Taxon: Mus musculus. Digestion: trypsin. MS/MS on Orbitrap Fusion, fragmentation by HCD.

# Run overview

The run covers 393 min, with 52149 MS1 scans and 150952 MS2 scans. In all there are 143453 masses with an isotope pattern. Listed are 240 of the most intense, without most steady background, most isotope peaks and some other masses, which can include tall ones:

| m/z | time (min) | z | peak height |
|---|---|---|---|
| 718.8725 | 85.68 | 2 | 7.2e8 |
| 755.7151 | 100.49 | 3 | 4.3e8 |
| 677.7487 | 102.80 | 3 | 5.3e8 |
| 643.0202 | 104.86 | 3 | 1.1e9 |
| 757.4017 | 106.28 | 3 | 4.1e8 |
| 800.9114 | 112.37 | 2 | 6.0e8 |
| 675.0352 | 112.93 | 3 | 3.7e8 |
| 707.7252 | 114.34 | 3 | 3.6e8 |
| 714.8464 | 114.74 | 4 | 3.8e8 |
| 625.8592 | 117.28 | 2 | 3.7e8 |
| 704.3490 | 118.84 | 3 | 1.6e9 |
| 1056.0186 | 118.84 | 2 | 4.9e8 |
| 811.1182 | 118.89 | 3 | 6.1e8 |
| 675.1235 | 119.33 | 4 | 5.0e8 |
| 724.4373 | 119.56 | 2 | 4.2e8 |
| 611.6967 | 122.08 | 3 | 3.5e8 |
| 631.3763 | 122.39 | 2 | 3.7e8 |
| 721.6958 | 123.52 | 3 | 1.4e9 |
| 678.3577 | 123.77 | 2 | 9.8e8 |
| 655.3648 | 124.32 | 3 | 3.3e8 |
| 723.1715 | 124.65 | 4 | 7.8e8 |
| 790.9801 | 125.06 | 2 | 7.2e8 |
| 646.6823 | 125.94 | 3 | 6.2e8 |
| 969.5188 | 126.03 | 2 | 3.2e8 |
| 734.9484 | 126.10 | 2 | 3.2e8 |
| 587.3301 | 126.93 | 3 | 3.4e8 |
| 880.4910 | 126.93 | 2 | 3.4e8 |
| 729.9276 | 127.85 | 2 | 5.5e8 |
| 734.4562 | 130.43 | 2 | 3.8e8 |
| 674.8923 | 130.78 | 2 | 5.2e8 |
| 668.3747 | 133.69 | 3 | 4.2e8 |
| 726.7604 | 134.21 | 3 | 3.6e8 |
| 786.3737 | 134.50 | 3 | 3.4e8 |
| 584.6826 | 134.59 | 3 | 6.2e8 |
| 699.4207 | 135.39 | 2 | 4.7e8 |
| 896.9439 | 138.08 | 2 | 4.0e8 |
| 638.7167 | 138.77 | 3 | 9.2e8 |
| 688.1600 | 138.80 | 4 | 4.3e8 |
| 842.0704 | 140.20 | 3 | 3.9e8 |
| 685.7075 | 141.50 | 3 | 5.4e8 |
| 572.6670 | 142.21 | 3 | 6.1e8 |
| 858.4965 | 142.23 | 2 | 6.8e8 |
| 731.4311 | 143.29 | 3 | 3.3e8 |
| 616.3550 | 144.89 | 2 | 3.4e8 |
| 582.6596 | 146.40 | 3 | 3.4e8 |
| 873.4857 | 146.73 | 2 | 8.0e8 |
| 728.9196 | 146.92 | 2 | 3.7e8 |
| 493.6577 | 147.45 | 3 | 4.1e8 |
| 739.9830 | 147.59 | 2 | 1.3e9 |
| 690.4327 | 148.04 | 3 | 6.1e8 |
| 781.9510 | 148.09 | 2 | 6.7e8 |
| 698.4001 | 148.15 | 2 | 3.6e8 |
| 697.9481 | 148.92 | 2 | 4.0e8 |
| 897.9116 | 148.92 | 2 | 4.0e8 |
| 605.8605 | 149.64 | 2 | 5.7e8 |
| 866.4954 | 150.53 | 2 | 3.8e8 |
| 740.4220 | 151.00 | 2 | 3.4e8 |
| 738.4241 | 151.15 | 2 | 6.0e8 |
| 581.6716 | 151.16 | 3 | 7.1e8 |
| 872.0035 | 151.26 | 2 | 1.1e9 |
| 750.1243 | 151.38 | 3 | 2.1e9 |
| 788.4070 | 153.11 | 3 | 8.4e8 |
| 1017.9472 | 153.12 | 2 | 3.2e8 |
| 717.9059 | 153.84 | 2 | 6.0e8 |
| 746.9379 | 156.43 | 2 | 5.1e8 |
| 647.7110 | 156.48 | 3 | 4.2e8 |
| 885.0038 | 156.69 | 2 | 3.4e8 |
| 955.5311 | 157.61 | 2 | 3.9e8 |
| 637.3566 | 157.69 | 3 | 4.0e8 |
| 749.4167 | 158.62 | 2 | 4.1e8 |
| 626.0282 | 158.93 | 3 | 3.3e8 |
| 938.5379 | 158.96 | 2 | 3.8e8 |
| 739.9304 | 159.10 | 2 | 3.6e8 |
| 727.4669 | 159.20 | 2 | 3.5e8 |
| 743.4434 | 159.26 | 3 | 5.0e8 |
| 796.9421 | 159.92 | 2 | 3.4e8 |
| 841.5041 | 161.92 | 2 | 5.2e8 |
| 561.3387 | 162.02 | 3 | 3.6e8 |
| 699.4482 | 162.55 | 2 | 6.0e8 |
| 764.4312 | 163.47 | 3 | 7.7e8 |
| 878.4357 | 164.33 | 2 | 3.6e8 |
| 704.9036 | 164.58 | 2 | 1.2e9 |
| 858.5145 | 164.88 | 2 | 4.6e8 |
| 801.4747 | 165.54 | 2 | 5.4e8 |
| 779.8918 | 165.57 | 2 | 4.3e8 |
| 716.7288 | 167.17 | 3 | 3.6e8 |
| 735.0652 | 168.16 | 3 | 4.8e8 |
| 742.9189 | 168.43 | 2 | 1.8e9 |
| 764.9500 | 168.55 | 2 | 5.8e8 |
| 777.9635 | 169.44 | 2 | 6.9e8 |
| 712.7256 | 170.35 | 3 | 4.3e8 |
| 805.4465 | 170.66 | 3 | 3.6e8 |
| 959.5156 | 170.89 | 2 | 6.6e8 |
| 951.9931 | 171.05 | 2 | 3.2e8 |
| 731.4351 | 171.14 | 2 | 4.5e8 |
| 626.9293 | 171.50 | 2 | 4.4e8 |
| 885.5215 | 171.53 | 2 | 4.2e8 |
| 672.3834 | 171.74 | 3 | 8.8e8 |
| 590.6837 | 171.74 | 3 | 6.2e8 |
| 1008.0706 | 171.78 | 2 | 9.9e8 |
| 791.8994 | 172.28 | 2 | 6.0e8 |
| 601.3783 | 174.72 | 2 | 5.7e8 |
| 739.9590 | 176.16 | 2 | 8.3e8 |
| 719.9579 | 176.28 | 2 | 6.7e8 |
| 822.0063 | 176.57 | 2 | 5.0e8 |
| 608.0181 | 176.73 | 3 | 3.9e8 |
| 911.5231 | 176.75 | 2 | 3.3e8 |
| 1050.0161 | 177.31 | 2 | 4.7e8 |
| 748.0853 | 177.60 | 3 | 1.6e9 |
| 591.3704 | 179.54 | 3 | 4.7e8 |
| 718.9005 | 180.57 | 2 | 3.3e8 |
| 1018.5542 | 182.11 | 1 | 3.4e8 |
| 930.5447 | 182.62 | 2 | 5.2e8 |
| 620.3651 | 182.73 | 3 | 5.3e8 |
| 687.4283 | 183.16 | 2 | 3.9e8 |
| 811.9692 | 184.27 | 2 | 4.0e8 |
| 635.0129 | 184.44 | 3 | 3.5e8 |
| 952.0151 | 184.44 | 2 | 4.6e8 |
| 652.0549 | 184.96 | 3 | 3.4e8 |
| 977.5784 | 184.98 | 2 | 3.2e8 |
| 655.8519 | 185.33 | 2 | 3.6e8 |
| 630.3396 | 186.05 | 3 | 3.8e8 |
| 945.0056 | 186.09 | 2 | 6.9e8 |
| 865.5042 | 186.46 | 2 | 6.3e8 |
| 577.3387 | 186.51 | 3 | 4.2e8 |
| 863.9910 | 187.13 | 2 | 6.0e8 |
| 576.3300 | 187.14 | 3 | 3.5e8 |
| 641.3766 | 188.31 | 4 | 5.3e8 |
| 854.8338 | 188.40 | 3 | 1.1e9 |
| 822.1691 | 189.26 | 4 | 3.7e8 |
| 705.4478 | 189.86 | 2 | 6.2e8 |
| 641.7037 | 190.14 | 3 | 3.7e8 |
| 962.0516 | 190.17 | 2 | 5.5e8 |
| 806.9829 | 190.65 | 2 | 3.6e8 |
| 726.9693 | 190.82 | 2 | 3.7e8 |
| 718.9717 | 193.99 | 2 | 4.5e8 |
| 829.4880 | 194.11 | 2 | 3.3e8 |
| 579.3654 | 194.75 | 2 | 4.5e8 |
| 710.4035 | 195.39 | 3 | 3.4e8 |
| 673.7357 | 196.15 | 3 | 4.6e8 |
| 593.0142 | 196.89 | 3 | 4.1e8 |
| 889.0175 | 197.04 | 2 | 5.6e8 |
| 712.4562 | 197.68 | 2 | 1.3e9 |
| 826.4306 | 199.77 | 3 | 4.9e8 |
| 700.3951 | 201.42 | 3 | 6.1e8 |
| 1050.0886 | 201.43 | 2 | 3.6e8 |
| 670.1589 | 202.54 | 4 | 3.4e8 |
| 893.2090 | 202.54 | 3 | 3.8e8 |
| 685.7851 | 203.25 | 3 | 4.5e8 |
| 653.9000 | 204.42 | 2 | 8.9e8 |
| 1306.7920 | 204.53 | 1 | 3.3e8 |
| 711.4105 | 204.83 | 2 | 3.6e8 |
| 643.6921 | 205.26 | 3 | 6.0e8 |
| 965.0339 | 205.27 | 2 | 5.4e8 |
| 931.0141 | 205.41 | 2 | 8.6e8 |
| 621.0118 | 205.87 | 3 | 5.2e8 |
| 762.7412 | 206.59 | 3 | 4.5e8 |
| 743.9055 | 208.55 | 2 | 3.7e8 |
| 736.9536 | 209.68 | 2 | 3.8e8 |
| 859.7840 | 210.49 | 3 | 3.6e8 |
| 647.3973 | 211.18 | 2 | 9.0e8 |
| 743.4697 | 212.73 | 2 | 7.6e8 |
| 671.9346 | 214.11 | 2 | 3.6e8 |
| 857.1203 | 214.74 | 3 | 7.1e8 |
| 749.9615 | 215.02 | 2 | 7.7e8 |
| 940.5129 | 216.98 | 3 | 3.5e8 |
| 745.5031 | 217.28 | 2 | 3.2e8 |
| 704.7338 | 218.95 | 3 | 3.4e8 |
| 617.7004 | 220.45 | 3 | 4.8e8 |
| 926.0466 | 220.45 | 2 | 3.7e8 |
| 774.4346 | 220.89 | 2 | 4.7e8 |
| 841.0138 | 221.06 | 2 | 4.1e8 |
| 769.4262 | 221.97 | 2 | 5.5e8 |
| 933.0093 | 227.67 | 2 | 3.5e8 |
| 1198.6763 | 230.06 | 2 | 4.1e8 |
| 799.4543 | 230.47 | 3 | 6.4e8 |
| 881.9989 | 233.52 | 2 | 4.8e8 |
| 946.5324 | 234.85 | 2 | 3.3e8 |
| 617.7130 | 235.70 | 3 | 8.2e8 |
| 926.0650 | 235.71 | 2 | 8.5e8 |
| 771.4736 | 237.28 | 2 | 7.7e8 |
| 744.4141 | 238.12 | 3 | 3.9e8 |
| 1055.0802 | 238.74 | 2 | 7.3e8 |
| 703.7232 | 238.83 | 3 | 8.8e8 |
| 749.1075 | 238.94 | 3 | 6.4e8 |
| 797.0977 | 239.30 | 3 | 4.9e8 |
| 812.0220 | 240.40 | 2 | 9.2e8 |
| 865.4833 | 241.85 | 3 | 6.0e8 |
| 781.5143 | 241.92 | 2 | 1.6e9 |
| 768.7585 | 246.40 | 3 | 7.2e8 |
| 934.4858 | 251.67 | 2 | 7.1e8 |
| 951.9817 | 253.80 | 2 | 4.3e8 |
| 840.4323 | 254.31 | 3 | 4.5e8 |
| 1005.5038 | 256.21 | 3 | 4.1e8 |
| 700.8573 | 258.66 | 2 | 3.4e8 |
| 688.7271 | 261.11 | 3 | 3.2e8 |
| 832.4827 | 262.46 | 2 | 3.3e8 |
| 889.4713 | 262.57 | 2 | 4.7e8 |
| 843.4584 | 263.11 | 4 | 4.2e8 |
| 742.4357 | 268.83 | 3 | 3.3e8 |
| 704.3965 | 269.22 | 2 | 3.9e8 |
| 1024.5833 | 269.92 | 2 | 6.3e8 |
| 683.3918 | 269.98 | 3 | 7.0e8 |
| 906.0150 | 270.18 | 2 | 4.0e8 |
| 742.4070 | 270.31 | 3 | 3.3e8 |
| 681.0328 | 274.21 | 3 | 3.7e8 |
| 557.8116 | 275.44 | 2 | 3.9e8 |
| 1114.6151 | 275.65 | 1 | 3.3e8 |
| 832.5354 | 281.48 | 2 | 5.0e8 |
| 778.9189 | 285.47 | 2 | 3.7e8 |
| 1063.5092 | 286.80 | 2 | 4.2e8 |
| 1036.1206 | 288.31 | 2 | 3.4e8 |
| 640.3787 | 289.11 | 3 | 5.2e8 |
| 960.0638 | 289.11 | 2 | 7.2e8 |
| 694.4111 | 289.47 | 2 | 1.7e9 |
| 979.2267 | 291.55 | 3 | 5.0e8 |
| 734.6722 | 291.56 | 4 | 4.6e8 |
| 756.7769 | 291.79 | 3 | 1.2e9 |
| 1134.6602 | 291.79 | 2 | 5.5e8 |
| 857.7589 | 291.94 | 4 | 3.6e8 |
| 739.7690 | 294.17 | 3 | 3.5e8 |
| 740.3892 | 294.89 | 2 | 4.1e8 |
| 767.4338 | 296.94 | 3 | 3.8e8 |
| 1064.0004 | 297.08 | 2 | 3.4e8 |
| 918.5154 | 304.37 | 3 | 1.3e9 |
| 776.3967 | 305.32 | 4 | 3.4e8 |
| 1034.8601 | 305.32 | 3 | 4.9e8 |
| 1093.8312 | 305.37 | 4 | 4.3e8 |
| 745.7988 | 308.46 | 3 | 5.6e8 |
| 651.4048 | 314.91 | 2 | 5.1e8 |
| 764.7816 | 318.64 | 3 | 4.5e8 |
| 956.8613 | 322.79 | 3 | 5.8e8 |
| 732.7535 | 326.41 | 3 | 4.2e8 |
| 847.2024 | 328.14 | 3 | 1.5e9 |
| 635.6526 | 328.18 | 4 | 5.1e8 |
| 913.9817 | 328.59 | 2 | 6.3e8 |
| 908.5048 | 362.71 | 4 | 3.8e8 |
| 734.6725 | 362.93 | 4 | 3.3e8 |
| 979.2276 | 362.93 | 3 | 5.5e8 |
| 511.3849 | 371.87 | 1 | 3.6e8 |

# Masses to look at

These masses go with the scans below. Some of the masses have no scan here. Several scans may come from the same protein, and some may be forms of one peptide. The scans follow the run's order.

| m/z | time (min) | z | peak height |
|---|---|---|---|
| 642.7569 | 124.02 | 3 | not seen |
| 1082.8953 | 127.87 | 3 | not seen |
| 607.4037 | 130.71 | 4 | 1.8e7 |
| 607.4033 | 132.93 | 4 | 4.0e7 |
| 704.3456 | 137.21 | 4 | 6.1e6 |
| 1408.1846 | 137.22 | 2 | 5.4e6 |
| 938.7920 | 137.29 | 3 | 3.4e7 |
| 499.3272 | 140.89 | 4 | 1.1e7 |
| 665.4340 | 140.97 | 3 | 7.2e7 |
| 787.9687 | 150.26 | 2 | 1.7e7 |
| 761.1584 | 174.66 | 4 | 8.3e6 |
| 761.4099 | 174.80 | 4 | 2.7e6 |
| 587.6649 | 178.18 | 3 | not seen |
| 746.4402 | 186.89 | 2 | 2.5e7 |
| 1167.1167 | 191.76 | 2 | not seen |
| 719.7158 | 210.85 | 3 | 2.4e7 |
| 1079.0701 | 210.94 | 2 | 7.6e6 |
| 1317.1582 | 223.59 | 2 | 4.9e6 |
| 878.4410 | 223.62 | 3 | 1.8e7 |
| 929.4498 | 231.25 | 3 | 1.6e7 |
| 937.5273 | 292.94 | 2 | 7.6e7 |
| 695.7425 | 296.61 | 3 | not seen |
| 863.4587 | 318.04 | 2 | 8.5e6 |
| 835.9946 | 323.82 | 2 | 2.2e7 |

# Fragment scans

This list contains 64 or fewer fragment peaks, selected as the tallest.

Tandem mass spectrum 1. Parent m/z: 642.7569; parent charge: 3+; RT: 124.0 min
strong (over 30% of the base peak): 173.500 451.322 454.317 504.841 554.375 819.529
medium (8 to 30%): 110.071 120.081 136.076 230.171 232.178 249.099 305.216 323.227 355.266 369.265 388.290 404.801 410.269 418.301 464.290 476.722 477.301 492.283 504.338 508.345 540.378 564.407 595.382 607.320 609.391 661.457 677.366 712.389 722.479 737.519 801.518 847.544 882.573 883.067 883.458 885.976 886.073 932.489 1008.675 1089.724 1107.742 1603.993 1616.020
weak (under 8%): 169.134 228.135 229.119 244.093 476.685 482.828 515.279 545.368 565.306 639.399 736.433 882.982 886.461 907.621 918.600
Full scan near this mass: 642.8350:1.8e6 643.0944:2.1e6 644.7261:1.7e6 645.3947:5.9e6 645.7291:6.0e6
Peak assignments:
| m/z | ion |
|---|---|
| 451.32 | y1 |
| 564.41 | y2 |
| 722.48 | y4 |
| 819.53 | y5 |
| 410.27 | y5²⁺ |
| 918.60 | y6 |
| 595.38 | y9²⁺ |
| 737.52 | b1 |
| 369.27 | b1²⁺ |
| 907.62 | b3 |
| 454.32 | b3²⁺ |
| 1008.68 | b4 |
| 504.84 | b4²⁺ |
| 1107.74 | b5 |
| 554.38 | b5²⁺ |
| 801.52 | y5-H2O |
| 1089.72 | b5-H2O |
| 545.37 | b5-H2O²⁺ |
| 305.22 | whole tag |
Putative peptide: [+304.2071]-K[+304.2071]VATVPGTLK[+304.2071], probability 99%

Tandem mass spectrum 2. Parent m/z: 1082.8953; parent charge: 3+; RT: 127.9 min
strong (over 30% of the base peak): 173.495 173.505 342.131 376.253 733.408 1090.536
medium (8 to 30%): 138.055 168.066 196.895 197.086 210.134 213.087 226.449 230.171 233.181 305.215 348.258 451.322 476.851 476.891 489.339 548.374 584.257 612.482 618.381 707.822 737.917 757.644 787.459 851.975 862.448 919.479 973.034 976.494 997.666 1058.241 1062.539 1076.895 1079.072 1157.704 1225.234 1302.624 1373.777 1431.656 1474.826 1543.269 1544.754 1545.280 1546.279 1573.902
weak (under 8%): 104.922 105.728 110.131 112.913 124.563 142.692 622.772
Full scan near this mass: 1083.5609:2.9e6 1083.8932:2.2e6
Peak assignments:
| m/z | ion |
|---|---|
| 451.32 | y1 |
| 997.67 | y3 |
| 1157.70 | y4 |
| 1373.78 | y6 |
| 1474.83 | y7 |
| 737.92 | y7²⁺ |
| 1573.90 | y8 |
| 787.46 | y8²⁺ |
| 851.98 | y9²⁺ |
| 973.03 | y11²⁺ |
| 1079.07 | y13²⁺ |
| 376.25 | b1 |
| 489.34 | b2 |
| 618.38 | b3 |
| 733.41 | b4 |
| 862.45 | b5 |
| 919.48 | b6 |
| 976.49 | b7 |
| 1090.54 | b8 |
| 1302.62 | b10 |
| 1431.66 | b11 |
| 1544.75 | b12 |
| 348.26 | a1 |
| 1062.54 | a8 |
| 1076.90 | parent-H2O³⁺ |
| 213.09 | int PD |
| 342.13 | int PDE |
| 584.26 | int PDEIE |
| 305.22 | whole tag |
Putative peptide: [+304.2071]-AIEDEGGNPDEIEVTSEC[+57.0215]NK[+304.2071]K[+304.2071], probability 99%

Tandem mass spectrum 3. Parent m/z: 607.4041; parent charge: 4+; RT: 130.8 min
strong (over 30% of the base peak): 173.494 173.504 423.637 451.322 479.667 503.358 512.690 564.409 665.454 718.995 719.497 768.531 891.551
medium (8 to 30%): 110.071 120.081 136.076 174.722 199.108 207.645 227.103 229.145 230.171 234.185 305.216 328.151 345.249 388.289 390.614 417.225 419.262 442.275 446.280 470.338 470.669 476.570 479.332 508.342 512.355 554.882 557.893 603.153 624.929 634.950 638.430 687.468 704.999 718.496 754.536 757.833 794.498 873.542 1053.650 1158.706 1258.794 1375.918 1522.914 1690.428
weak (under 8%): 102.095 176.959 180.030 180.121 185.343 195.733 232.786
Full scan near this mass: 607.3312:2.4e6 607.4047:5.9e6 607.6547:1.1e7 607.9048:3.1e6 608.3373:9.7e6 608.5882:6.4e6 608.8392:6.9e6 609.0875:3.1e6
Peak assignments:
| m/z | ion |
|---|---|
| 451.32 | y1 |
| 564.41 | y2 |
| 665.45 | y3 |
| 794.50 | y4 |
| 891.55 | y5 |
| 446.28 | y5²⁺ |
| 1158.71 | y8 |
| 390.61 | b2³⁺ |
| 634.95 | b3²⁺ |
| 423.64 | b3³⁺ |
| 719.00 | b5²⁺ |
| 479.67 | b5³⁺ |
| 768.53 | b6²⁺ |
| 512.69 | b6³⁺ |
| 873.54 | y5-H2O |
| 603.15 | parent-NH3⁴⁺ |
| 199.11 | int PE-CO |
| 227.10 | int PE |
| 328.15 | int PET |
| 305.22 | whole tag |
| 719.50 | b5²⁺ iso1 |
Putative peptide: [+304.2071]-K[+304.2071]K[+304.2071]VPAVPETLK[+304.2071], probability 99%

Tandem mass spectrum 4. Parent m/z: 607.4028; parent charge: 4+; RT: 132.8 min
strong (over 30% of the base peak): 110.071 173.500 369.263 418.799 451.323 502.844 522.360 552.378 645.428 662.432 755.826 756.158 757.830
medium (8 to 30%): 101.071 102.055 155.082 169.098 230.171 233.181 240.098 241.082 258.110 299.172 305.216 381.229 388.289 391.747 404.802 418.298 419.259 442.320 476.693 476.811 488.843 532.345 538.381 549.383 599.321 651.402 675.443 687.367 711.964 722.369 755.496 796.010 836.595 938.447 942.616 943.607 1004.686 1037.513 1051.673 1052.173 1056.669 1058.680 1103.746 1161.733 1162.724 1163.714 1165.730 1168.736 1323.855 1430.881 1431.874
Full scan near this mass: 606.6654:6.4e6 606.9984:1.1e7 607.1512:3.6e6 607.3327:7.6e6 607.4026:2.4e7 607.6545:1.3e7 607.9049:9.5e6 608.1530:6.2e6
Peak assignments:
| m/z | ion |
|---|---|
| 451.32 | y1 |
| 442.32 | y2²⁺ |
| 549.38 | y4²⁺ |
| 1323.86 | y6 |
| 662.43 | y6²⁺ |
| 711.96 | y7²⁺ |
| 796.01 | y9²⁺ |
| 369.26 | b1²⁺ |
| 836.60 | b2 |
| 418.80 | b2²⁺ |
| 1004.69 | b4 |
| 502.84 | b4²⁺ |
| 1103.75 | b5 |
| 552.38 | b5²⁺ |
| 1430.88 | b8 |
| 102.06 | immonium E |
| 305.22 | whole tag |
| 1431.87 | b8 iso1 |
Putative peptide: [+304.2071]-K[+304.2071]VPAVPETLK[+304.2071]K[+304.2071], probability 99%

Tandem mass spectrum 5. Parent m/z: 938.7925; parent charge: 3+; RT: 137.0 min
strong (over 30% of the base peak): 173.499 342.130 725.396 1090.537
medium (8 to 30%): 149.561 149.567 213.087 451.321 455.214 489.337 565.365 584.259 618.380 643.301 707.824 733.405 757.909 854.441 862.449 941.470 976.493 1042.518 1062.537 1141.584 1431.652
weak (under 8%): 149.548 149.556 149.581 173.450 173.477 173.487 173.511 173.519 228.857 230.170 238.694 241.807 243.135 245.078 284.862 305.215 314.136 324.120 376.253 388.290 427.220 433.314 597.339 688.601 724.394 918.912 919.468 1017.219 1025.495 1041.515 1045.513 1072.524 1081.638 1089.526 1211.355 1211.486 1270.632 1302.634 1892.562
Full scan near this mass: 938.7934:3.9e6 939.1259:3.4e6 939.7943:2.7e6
Against scan 2, this peptide measures about 432.31 Da lighter. The peaks in common include that scan's b3, b4, b5, b6, b7, b8, b11 and y1. Shifted by that mass: scan 2's y3 to 565.37 (y2 here), y4 to 725.40 (y3 here), y6 to 941.47 (y5 here), y7 to 1042.52 (y6 here), y8 to 1141.58 (y7 here).
Peak assignments:
| m/z | ion |
|---|---|
| 451.32 | y1 |
| 565.37 | y2 |
| 725.40 | y3 |
| 854.44 | y4 |
| 941.47 | y5 |
| 1042.52 | y6 |
| 1141.58 | y7 |
| 1270.63 | y8 |
| 376.25 | b1 |
| 489.34 | b2 |
| 618.38 | b3 |
| 733.41 | b4 |
| 862.45 | b5 |
| 919.47 | b6 |
| 976.49 | b7 |
| 1090.54 | b8 |
| 1431.65 | b11 |
| 433.31 | y1-H2O |
| 1025.50 | y6-NH3 |
| 1072.52 | b8-H2O |
| 1062.54 | a8 |
| 213.09 | int PD |
| 243.14 | int IE |
| 245.08 | int ED |
| 324.12 | int PDE-H2O |
| 342.13 | int PDE |
| 455.21 | int PDEI |
| 584.26 | int PDEIE |
| 305.22 | whole tag |
Putative peptide: [+304.2071]-AIEDEGGNPDEIEVTSEC[+57.0215]NK[+304.2071], probability 99%

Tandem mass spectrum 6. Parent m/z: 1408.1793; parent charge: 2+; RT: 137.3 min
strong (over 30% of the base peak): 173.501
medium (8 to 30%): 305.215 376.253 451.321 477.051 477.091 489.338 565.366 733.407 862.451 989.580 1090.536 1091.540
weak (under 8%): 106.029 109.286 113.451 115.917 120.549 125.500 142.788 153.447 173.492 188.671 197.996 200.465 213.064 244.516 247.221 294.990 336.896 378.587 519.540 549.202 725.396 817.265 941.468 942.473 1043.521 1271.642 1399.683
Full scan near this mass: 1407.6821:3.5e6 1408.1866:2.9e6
Peak assignments:
| m/z | ion |
|---|---|
| 451.32 | y1 |
| 565.37 | y2 |
| 725.40 | y3 |
| 941.47 | y5 |
| 376.25 | b1 |
| 489.34 | b2 |
| 733.41 | b4 |
| 862.45 | b5 |
| 1090.54 | b8 |
| 305.22 | whole tag |
| 942.47 | y5 iso1 |
| 1091.54 | b8 iso1 |
Putative peptide: [+304.2071]-AIEDEGGNPDEIEVTSEC[+57.0215]NK[+304.2071] picked at isotope +1, probability 70%; alternatively [+304.2071]-AIEDEGGN[+0.9840]PDEIEVTSEC[+57.0215]NK[+304.2071], probability 20%
Deamidation and a 13C precursor both add about 1 Da.

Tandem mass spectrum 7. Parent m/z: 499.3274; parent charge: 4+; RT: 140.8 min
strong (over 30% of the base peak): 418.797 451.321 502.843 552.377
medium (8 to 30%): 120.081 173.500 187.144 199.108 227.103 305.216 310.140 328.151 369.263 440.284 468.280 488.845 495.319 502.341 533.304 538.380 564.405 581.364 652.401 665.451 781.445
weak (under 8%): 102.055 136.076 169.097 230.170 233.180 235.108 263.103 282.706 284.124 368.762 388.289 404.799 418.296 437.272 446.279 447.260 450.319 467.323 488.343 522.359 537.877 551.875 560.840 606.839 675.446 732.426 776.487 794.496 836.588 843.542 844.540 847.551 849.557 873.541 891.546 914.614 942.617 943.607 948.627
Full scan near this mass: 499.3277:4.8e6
Against scan 4, the neutral mass is about 432.30 Da lighter. Recurring here: that scan's b1²⁺, b2, b2²⁺, b4²⁺, b5²⁺ and y1. Shifted by that mass, divided by the ion's charge: that scan's y6 to 891.55 (y5 here), y6²⁺ to 446.28 (y5²⁺ here).
Peak assignments:
| m/z | ion |
|---|---|
| 451.32 | y1 |
| 564.41 | y2 |
| 282.71 | y2²⁺ |
| 665.45 | y3 |
| 794.50 | y4 |
| 891.55 | y5 |
| 446.28 | y5²⁺ |
| 369.26 | b1²⁺ |
| 836.59 | b2 |
| 418.80 | b2²⁺ |
| 467.32 | b3²⁺ |
| 502.84 | b4²⁺ |
| 552.38 | b5²⁺ |
| 776.49 | y4-H2O |
| 873.54 | y5-H2O |
| 437.27 | y5-H2O²⁺ |
| 169.10 | int PA |
| 199.11 | int PE-CO |
| 227.10 | int PE |
| 310.14 | int PET-H2O |
| 328.15 | int PET |
| 102.06 | immonium E |
| 305.22 | whole tag |
Putative peptide: [+304.2071]-K[+304.2071]VPAVPETLK[+304.2071], probability 99%

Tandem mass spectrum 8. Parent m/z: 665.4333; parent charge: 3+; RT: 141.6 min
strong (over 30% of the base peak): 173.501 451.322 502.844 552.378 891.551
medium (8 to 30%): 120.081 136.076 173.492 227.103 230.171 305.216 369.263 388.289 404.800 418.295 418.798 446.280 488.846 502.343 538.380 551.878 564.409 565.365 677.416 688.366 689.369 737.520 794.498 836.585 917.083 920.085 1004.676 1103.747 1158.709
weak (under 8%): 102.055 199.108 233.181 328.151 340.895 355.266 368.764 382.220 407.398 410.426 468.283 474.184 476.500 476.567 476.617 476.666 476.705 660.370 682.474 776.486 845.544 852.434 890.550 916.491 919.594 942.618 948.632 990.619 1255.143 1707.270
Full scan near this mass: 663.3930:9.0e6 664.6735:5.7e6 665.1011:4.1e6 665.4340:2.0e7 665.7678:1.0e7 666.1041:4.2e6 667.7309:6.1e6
Same neutral mass as scan 7, at another charge. Recurring here: scan 7's b2²⁺, b4²⁺, b5²⁺, y1, y2, y4, y5 and y5²⁺.
Peak assignments:
| m/z | ion |
|---|---|
| 451.32 | y1 |
| 564.41 | y2 |
| 794.50 | y4 |
| 891.55 | y5 |
| 446.28 | y5²⁺ |
| 990.62 | y6 |
| 1158.71 | y8 |
| 737.52 | b1 |
| 369.26 | b1²⁺ |
| 836.59 | b2 |
| 418.80 | b2²⁺ |
| 1004.68 | b4 |
| 502.84 | b4²⁺ |
| 1103.75 | b5 |
| 552.38 | b5²⁺ |
| 776.49 | y4-H2O |
| 199.11 | int PE-CO |
| 227.10 | int PE |
| 328.15 | int PET |
| 102.06 | immonium E |
| 305.22 | whole tag |
Putative peptide: [+304.2071]-K[+304.2071]VPAVPETLK[+304.2071], probability 99%

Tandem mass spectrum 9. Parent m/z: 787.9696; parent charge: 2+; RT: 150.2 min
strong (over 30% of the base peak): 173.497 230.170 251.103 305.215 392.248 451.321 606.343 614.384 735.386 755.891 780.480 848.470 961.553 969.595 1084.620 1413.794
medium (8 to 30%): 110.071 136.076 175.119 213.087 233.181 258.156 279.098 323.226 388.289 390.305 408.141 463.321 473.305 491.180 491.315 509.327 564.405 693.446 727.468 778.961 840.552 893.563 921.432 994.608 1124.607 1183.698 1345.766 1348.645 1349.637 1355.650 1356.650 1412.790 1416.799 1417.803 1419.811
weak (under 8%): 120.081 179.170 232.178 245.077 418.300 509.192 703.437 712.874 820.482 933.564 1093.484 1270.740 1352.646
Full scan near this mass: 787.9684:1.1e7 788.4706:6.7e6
Peak assignments:
| m/z | ion |
|---|---|
| 451.32 | y1 |
| 614.38 | y2 |
| 727.47 | y3 |
| 840.55 | y4 |
| 969.60 | y5 |
| 1084.62 | y6 |
| 1183.70 | y7 |
| 392.25 | b1 |
| 491.32 | b2 |
| 606.34 | b3 |
| 735.39 | b4 |
| 848.47 | b5 |
| 961.55 | b6 |
| 473.31 | b2-H2O |
| 463.32 | a2 |
| 933.56 | a6 |
| 778.96 | parent-H2O²⁺ |
| 245.08 | int N[+0.9840]E |
| 136.08 | immonium Y |
| 305.22 | whole tag |
Putative peptide: [+304.2071]-SVN[+0.9840]ELIYK[+304.2071], probability 99%

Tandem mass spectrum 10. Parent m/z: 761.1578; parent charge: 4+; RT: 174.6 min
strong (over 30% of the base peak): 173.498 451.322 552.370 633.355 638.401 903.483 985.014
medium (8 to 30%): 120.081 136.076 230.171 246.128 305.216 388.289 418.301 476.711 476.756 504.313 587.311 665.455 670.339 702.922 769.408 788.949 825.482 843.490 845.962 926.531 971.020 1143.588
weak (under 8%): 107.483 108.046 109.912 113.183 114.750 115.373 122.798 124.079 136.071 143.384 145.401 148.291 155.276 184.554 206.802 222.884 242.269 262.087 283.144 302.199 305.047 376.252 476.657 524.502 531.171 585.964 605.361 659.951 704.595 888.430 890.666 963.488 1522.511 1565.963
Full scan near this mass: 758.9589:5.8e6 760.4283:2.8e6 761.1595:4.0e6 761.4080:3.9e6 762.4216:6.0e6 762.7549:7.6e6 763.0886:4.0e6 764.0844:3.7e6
Peak assignments:
| m/z | ion |
|---|---|
| 451.32 | y1 |
| 552.37 | y2 |
| 665.46 | y3 |
| 825.48 | y4 |
| 926.53 | y5 |
| 376.25 | b1 |
| 504.31 | b3 |
| 633.36 | b4 |
| 843.49 | b6 |
| 638.40 | b7²⁺ |
| 702.92 | b8²⁺ |
| 788.95 | b10²⁺ |
| 845.96 | b11²⁺ |
| 903.48 | b12²⁺ |
| 985.01 | b13²⁺ |
| 605.36 | a4 |
| 262.09 | int TC[+57.0215] |
| 120.08 | immonium F |
| 136.08 | immonium Y |
| 305.22 | whole tag |
Putative peptide: [+304.2071]-AAGEPIK[+304.2071]EGDNDYFTC[+57.0215]ITK[+304.2071], probability 99%

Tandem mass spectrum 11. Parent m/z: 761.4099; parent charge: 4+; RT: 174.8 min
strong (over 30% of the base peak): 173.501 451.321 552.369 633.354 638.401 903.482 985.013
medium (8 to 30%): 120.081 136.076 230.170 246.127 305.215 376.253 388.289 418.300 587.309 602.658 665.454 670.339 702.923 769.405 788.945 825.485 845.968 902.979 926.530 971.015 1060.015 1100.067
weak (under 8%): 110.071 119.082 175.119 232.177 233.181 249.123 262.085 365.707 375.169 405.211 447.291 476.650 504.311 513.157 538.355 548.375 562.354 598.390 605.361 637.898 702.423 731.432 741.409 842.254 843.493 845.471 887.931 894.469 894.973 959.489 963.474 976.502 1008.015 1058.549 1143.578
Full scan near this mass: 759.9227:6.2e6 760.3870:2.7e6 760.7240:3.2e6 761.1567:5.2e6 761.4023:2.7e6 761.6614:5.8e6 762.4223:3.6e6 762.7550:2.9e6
Peak assignments:
| m/z | ion |
|---|---|
| 451.32 | y1 |
| 552.37 | y2 |
| 665.45 | y3 |
| 825.49 | y4 |
| 926.53 | y5 |
| 1100.07 | y13²⁺ |
| 376.25 | b1 |
| 447.29 | b2 |
| 504.31 | b3 |
| 633.35 | b4 |
| 843.49 | b6 |
| 638.40 | b7²⁺ |
| 702.92 | b8²⁺ |
| 731.43 | b9²⁺ |
| 788.95 | b10²⁺ |
| 845.97 | b11²⁺ |
| 903.48 | b12²⁺ |
| 985.01 | b13²⁺ |
| 1058.55 | b14²⁺ |
| 894.47 | b12-H2O²⁺ |
| 894.97 | b12-NH3²⁺ |
| 976.50 | b13-NH3²⁺ |
| 605.36 | a4 |
| 249.12 | int FT |
| 262.09 | int TC[+57.0215] |
| 375.17 | int TC[+57.0215]I |
| 562.35 | int K[+304.2071]E |
| 120.08 | immonium F |
| 136.08 | immonium Y |
| 305.22 | whole tag |
Putative peptide: [+304.2071]-AAGEPIK[+304.2071]EGDNDYFTC[+57.0215]ITK[+304.2071] picked at isotope +1, probability 99%

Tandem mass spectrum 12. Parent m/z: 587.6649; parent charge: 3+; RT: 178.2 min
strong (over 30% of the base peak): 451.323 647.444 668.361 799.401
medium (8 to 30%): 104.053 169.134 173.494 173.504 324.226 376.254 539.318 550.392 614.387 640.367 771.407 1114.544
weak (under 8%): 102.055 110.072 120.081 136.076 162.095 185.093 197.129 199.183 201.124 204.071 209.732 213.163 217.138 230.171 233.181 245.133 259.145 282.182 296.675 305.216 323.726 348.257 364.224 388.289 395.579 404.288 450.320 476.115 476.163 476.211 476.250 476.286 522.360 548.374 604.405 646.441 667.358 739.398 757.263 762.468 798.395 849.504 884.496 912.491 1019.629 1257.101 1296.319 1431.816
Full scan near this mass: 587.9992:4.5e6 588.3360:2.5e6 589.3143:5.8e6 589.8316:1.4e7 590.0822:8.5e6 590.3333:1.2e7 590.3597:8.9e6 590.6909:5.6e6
Peak assignments:
| m/z | ion |
|---|---|
| 451.32 | y1 |
| 550.39 | y2 |
| 647.44 | y3 |
| 324.23 | y3²⁺ |
| 762.47 | y4 |
| 849.50 | y5 |
| 376.25 | b1 |
| 539.32 | b2 |
| 668.36 | b3 |
| 799.40 | b4 |
| 912.49 | b5 |
| 1114.54 | b7 |
| 348.26 | a1 |
| 640.37 | a3 |
| 771.41 | a4 |
| 884.50 | a5 |
| 169.13 | int PV-CO |
| 197.13 | int PV |
| 201.12 | int LS |
| 217.14 | int ML-CO |
| 245.13 | int ML |
| 102.06 | immonium E |
| 104.05 | immonium M |
| 136.08 | immonium Y |
| 305.22 | whole tag |
Putative peptide: [+304.2071]-AYEMLSDPVK[+304.2071], probability 99%

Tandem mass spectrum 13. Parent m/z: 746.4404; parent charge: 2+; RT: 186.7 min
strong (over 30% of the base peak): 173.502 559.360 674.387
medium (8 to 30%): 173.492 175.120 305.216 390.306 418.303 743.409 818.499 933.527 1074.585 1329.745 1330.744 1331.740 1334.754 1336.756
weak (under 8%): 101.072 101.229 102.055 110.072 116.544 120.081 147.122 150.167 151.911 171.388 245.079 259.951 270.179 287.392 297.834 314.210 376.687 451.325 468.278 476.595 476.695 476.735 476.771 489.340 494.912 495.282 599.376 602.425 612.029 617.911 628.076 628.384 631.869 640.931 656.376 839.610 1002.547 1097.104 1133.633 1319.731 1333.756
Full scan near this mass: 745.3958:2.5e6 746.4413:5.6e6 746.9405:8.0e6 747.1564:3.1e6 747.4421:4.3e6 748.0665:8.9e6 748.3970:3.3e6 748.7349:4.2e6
Peak assignments:
| m/z | ion |
|---|---|
| 175.12 | y1 |
| 559.36 | y5 |
| 674.39 | y6 |
| 1074.59 | y10 |
| 418.30 | b1 |
| 489.34 | b2 |
| 602.43 | b3 |
| 818.50 | b5 |
| 933.53 | b6 |
| 656.38 | y6-H2O |
| 1002.55 | b7-H2O |
| 390.31 | a1 |
| 314.21 | int SLI |
| 305.22 | whole tag |
Putative peptide: [+304.2071]-IALTDN[+0.9840]SLIAR, probability 99%

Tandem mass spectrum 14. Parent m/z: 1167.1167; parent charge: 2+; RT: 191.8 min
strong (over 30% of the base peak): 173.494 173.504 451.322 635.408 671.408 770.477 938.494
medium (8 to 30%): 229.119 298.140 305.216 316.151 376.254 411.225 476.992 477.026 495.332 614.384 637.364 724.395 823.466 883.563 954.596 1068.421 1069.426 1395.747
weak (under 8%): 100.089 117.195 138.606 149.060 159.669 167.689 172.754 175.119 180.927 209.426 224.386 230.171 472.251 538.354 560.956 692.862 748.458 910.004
Peak assignments:
| m/z | ion |
|---|---|
| 451.32 | y1 |
| 538.35 | y2 |
| 635.41 | y3 |
| 1395.75 | y10 |
| 376.25 | b1 |
| 637.36 | b3 |
| 724.40 | b4 |
| 823.47 | b5 |
| 938.49 | b6 |
| 495.33 | a2 |
| 305.22 | whole tag |
Putative peptide: [+304.2071]-AFNSVDPTFDNSVPSK[+304.2071], probability 99%

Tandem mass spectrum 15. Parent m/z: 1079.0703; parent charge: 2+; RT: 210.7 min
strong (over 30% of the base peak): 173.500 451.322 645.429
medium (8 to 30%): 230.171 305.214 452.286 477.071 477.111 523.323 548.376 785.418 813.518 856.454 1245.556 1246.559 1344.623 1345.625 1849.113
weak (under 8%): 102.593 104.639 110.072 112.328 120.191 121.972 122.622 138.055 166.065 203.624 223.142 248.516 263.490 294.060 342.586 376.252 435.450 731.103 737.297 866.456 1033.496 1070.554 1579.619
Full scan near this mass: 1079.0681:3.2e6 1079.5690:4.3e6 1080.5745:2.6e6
Peak assignments:
| m/z | ion |
|---|---|
| 451.32 | y1 |
| 548.38 | y2 |
| 645.43 | y3 |
| 813.52 | y5 |
| 452.29 | b1 |
| 523.32 | b2 |
| 785.42 | b4 |
| 856.45 | b5 |
| 1245.56 | b8 |
| 1344.62 | b9 |
| 1070.55 | parent-NH3²⁺ |
| 305.21 | whole tag |
| 1246.56 | b8 iso1 |
| 1345.63 | b9 iso1 |
Putative peptide: [+304.2071]-FAFDAC[+57.0215]NDVPAPPK[+304.2071], probability 99%

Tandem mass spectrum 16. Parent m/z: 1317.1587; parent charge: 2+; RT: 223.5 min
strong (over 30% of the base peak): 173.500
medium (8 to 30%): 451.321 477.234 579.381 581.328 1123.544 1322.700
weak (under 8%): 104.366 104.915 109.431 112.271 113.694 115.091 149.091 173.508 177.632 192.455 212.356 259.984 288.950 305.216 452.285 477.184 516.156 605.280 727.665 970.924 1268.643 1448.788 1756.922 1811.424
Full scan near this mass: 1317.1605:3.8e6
Peak assignments:
| m/z | ion |
|---|---|
| 451.32 | y1 |
| 579.38 | y2 |
| 1322.70 | y8 |
| 452.29 | b1 |
| 581.33 | b2 |
| 1123.54 | b7 |
| 305.22 | whole tag |
Putative peptide: [+304.2071]-FEGPC[+57.0215]IDSTPWTTEEQK[+304.2071], probability 90%

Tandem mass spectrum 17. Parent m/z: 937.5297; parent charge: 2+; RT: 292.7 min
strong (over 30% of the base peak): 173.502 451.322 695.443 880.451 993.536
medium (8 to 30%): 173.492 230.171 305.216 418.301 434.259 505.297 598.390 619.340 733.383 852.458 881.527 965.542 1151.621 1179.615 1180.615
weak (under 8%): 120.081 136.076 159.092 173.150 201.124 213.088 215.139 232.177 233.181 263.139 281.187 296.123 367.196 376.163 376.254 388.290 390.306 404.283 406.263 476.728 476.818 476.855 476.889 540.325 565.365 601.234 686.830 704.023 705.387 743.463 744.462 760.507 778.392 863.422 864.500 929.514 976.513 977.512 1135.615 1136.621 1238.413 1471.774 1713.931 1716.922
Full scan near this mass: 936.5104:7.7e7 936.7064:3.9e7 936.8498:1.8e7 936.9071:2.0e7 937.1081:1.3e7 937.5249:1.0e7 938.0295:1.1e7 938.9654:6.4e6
Peak assignments:
| m/z | ion |
|---|---|
| 451.32 | y1 |
| 598.39 | y2 |
| 695.44 | y3 |
| 881.53 | y4 |
| 434.26 | b1 |
| 505.30 | b2 |
| 619.34 | b3 |
| 733.38 | b4 |
| 880.45 | b5 |
| 993.54 | b6 |
| 1179.62 | b7 |
| 864.50 | y4-NH3 |
| 863.42 | b5-NH3 |
| 976.51 | b6-NH3 |
| 406.26 | a1 |
| 705.39 | a4 |
| 852.46 | a5 |
| 965.54 | a6 |
| 1151.62 | a7 |
| 376.16 | int NNF |
| 120.08 | immonium F |
| 159.09 | immonium W |
| 305.22 | whole tag |
| 1180.62 | b7 iso1 |
Putative peptide: [+304.2071]-EANNFLWPFK[+304.2071], probability 99%

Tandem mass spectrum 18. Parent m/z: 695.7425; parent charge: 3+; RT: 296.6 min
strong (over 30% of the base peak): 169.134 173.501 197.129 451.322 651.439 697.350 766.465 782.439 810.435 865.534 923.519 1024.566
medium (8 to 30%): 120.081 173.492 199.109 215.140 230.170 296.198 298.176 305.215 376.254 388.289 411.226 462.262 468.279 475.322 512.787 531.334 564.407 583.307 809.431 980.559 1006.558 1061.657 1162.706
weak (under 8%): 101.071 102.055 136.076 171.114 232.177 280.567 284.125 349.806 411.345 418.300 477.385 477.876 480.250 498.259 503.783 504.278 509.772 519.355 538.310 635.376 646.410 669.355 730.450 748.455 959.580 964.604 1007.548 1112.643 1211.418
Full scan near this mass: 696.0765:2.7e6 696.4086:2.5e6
Peak assignments:
| m/z | ion |
|---|---|
| 451.32 | y1 |
| 564.41 | y2 |
| 651.44 | y3 |
| 766.47 | y4 |
| 865.53 | y5 |
| 964.60 | y6 |
| 1061.66 | y7 |
| 531.33 | y7²⁺ |
| 1162.71 | y8 |
| 468.28 | b1 |
| 583.31 | b2 |
| 697.35 | b3 |
| 810.44 | b4 |
| 923.52 | b5 |
| 1024.57 | b6 |
| 748.46 | y4-H2O |
| 1006.56 | b6-H2O |
| 1007.55 | b6-NH3 |
| 669.36 | a3 |
| 782.44 | a4 |
| 169.13 | int PV-CO |
| 171.11 | int TP-CO |
| 197.13 | int PV |
| 199.11 | int TP |
| 215.14 | int IT |
| 296.20 | int PVV |
| 298.18 | int TPV |
| 411.23 | int PVVD |
| 498.26 | int PVVDS |
| 136.08 | immonium Y |
| 305.22 | whole tag |
Putative peptide: [+304.2071]-YDNLITPVVDSLK[+304.2071], probability 99%

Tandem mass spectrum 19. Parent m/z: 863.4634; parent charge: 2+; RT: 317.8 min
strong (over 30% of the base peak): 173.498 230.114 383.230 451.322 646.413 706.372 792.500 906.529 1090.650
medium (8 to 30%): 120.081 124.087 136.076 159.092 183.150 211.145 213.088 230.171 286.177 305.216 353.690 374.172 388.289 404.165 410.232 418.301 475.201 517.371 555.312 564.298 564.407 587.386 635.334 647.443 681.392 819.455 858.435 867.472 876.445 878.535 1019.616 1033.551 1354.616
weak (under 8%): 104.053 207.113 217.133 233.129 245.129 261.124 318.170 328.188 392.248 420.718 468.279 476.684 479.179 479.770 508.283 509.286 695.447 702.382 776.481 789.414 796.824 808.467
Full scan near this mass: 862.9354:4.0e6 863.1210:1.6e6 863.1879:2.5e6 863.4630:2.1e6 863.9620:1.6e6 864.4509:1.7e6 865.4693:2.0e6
Peak assignments:
| m/z | ion |
|---|---|
| 230.11 | y2 |
| 418.30 | b1 |
| 517.37 | b2 |
| 646.41 | b3 |
| 906.53 | b5 |
| 1019.62 | b6 |
| 1090.65 | b7 |
| 213.09 | y2-NH3 |
| 878.54 | a5 |
| 136.08 | immonium Y |
| 159.09 | immonium W |
| 305.22 | whole tag |
Putative peptide: [+304.2071]-IVEPYIAWGYPN, probability 99%

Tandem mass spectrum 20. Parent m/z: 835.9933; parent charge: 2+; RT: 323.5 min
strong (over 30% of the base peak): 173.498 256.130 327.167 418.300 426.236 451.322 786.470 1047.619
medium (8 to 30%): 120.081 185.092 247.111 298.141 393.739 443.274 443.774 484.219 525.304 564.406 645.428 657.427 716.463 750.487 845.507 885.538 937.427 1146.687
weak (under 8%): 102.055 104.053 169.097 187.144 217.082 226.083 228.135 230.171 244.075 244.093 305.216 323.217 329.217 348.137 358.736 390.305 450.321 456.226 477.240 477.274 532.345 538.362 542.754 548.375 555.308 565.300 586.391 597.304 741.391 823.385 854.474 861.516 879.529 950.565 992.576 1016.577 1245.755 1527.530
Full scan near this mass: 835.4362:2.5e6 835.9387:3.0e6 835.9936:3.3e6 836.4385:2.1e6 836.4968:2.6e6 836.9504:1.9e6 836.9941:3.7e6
Peak assignments:
| m/z | ion |
|---|---|
| 451.32 | y1 |
| 564.41 | y2 |
| 750.49 | y3 |
| 879.53 | y4 |
| 950.57 | y5 |
| 1047.62 | y6 |
| 1146.69 | y7 |
| 1245.76 | y8 |
| 185.09 | b2 |
| 256.13 | b3 |
| 327.17 | b4 |
| 426.24 | b5 |
| 525.30 | b6 |
| 861.52 | y4-H2O |
| 228.14 | a3 |
| 169.10 | int PA |
| 298.14 | int PAE |
| 484.22 | int PAEW |
| 597.30 | int PAEWI |
| 102.06 | immonium E |
| 305.22 | whole tag |
Putative peptide: [+42.0106]-AAAAVVVPAEWIK[+304.2071], probability 99%
Likely interfering peptide: [+304.2071]-LNLAEFLNEDTS, 2+, precursor 835.44. Ions: b2 532.35, b3 645.43, b4 716.46, b5 845.51, b6 992.58

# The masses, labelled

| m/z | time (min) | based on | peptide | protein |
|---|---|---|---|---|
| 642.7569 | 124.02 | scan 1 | [+304.2071]-K[+304.2071]VATVPGTLK[+304.2071] | Rpl7 |
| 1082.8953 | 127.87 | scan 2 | [+304.2071]-AIEDEGGNPDEIEVTSEC[+57.0215]NK[+304.2071]K[+304.2071] | Safb |
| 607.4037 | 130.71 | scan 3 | [+304.2071]-K[+304.2071]K[+304.2071]VPAVPETLK[+304.2071] | Rpl7 |
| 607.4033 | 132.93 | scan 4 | [+304.2071]-K[+304.2071]VPAVPETLK[+304.2071]K[+304.2071] | Rpl7 |
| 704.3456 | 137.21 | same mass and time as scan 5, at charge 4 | [+304.2071]-AIEDEGGNPDEIEVTSEC[+57.0215]NK[+304.2071] | Safb |
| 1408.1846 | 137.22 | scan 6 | [+304.2071]-AIEDEGGNPDEIEVTSEC[+57.0215]NK[+304.2071] picked at isotope +1 (uncertain) | Safb |
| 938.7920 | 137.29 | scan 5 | [+304.2071]-AIEDEGGNPDEIEVTSEC[+57.0215]NK[+304.2071] | Safb |
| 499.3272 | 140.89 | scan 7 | [+304.2071]-K[+304.2071]VPAVPETLK[+304.2071] | Rpl7 |
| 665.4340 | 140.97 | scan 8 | [+304.2071]-K[+304.2071]VPAVPETLK[+304.2071] | Rpl7 |
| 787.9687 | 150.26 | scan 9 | [+304.2071]-SVN[+0.9840]ELIYK[+304.2071] | Rpl7 |
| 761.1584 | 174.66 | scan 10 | [+304.2071]-AAGEPIK[+304.2071]EGDNDYFTC[+57.0215]ITK[+304.2071] | Dnajc2 |
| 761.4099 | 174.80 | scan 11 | [+304.2071]-AAGEPIK[+304.2071]EGDNDYFTC[+57.0215]ITK[+304.2071] picked at isotope +1 | Dnajc2 |
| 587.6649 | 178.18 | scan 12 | [+304.2071]-AYEMLSDPVK[+304.2071] | Dnajc2 |
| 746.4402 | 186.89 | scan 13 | [+304.2071]-IALTDN[+0.9840]SLIAR | Rpl7 |
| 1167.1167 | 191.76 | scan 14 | [+304.2071]-AFNSVDPTFDNSVPSK[+304.2071] | Dnajc2 |
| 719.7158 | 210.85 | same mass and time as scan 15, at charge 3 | [+304.2071]-FAFDAC[+57.0215]NDVPAPPK[+304.2071] | Safb (or a close relative) |
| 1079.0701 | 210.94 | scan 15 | [+304.2071]-FAFDAC[+57.0215]NDVPAPPK[+304.2071] | Safb (or a close relative) |
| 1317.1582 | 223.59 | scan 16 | [+304.2071]-FEGPC[+57.0215]IDSTPWTTEEQK[+304.2071] | Dnajc2 |
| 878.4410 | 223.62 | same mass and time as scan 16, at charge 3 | [+304.2071]-FEGPC[+57.0215]IDSTPWTTEEQK[+304.2071] | Dnajc2 |
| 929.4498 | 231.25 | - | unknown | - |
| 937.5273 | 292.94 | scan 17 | [+304.2071]-EANNFLWPFK[+304.2071] | Rpl7 |
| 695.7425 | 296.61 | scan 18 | [+304.2071]-YDNLITPVVDSLK[+304.2071] | Thoc2 |
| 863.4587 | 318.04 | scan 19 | [+304.2071]-IVEPYIAWGYPN | Rpl7 |
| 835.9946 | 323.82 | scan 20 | [+42.0106]-AAAAVVVPAEWIK[+304.2071] | Thoc2 |

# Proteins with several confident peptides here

- Scans 1, 3, 4, 7, 8, 9, 13, 17 and 19: 8 peptides of Large ribosomal subunit protein uL30 (Rpl7, P14148). These scans cover residues 10-19, 31-42, 157-168, 171-178, 189-199 and 225-234 of its 270 residues.
- Scans 2, 5, 6 and 15: 3 peptides of Scaffold attachment factor B1 (Safb, D3YXK2). These scans cover residues 64-84 and 379-392 of its 937 residues. 1 of the peptides could also come from a close relative.
- Scans 10, 11, 12, 14 and 16: 4 peptides of DnaJ homolog subfamily C member 2 (Dnajc2, P54103). These scans cover residues 125-153, 156-171 and 544-560 of its 621 residues.
- Scans 18 and 20: 2 peptides of THO complex subunit 2 (Thoc2, B1AZI6). These scans cover residues 2-14 and 590-602 of its 1594 residues.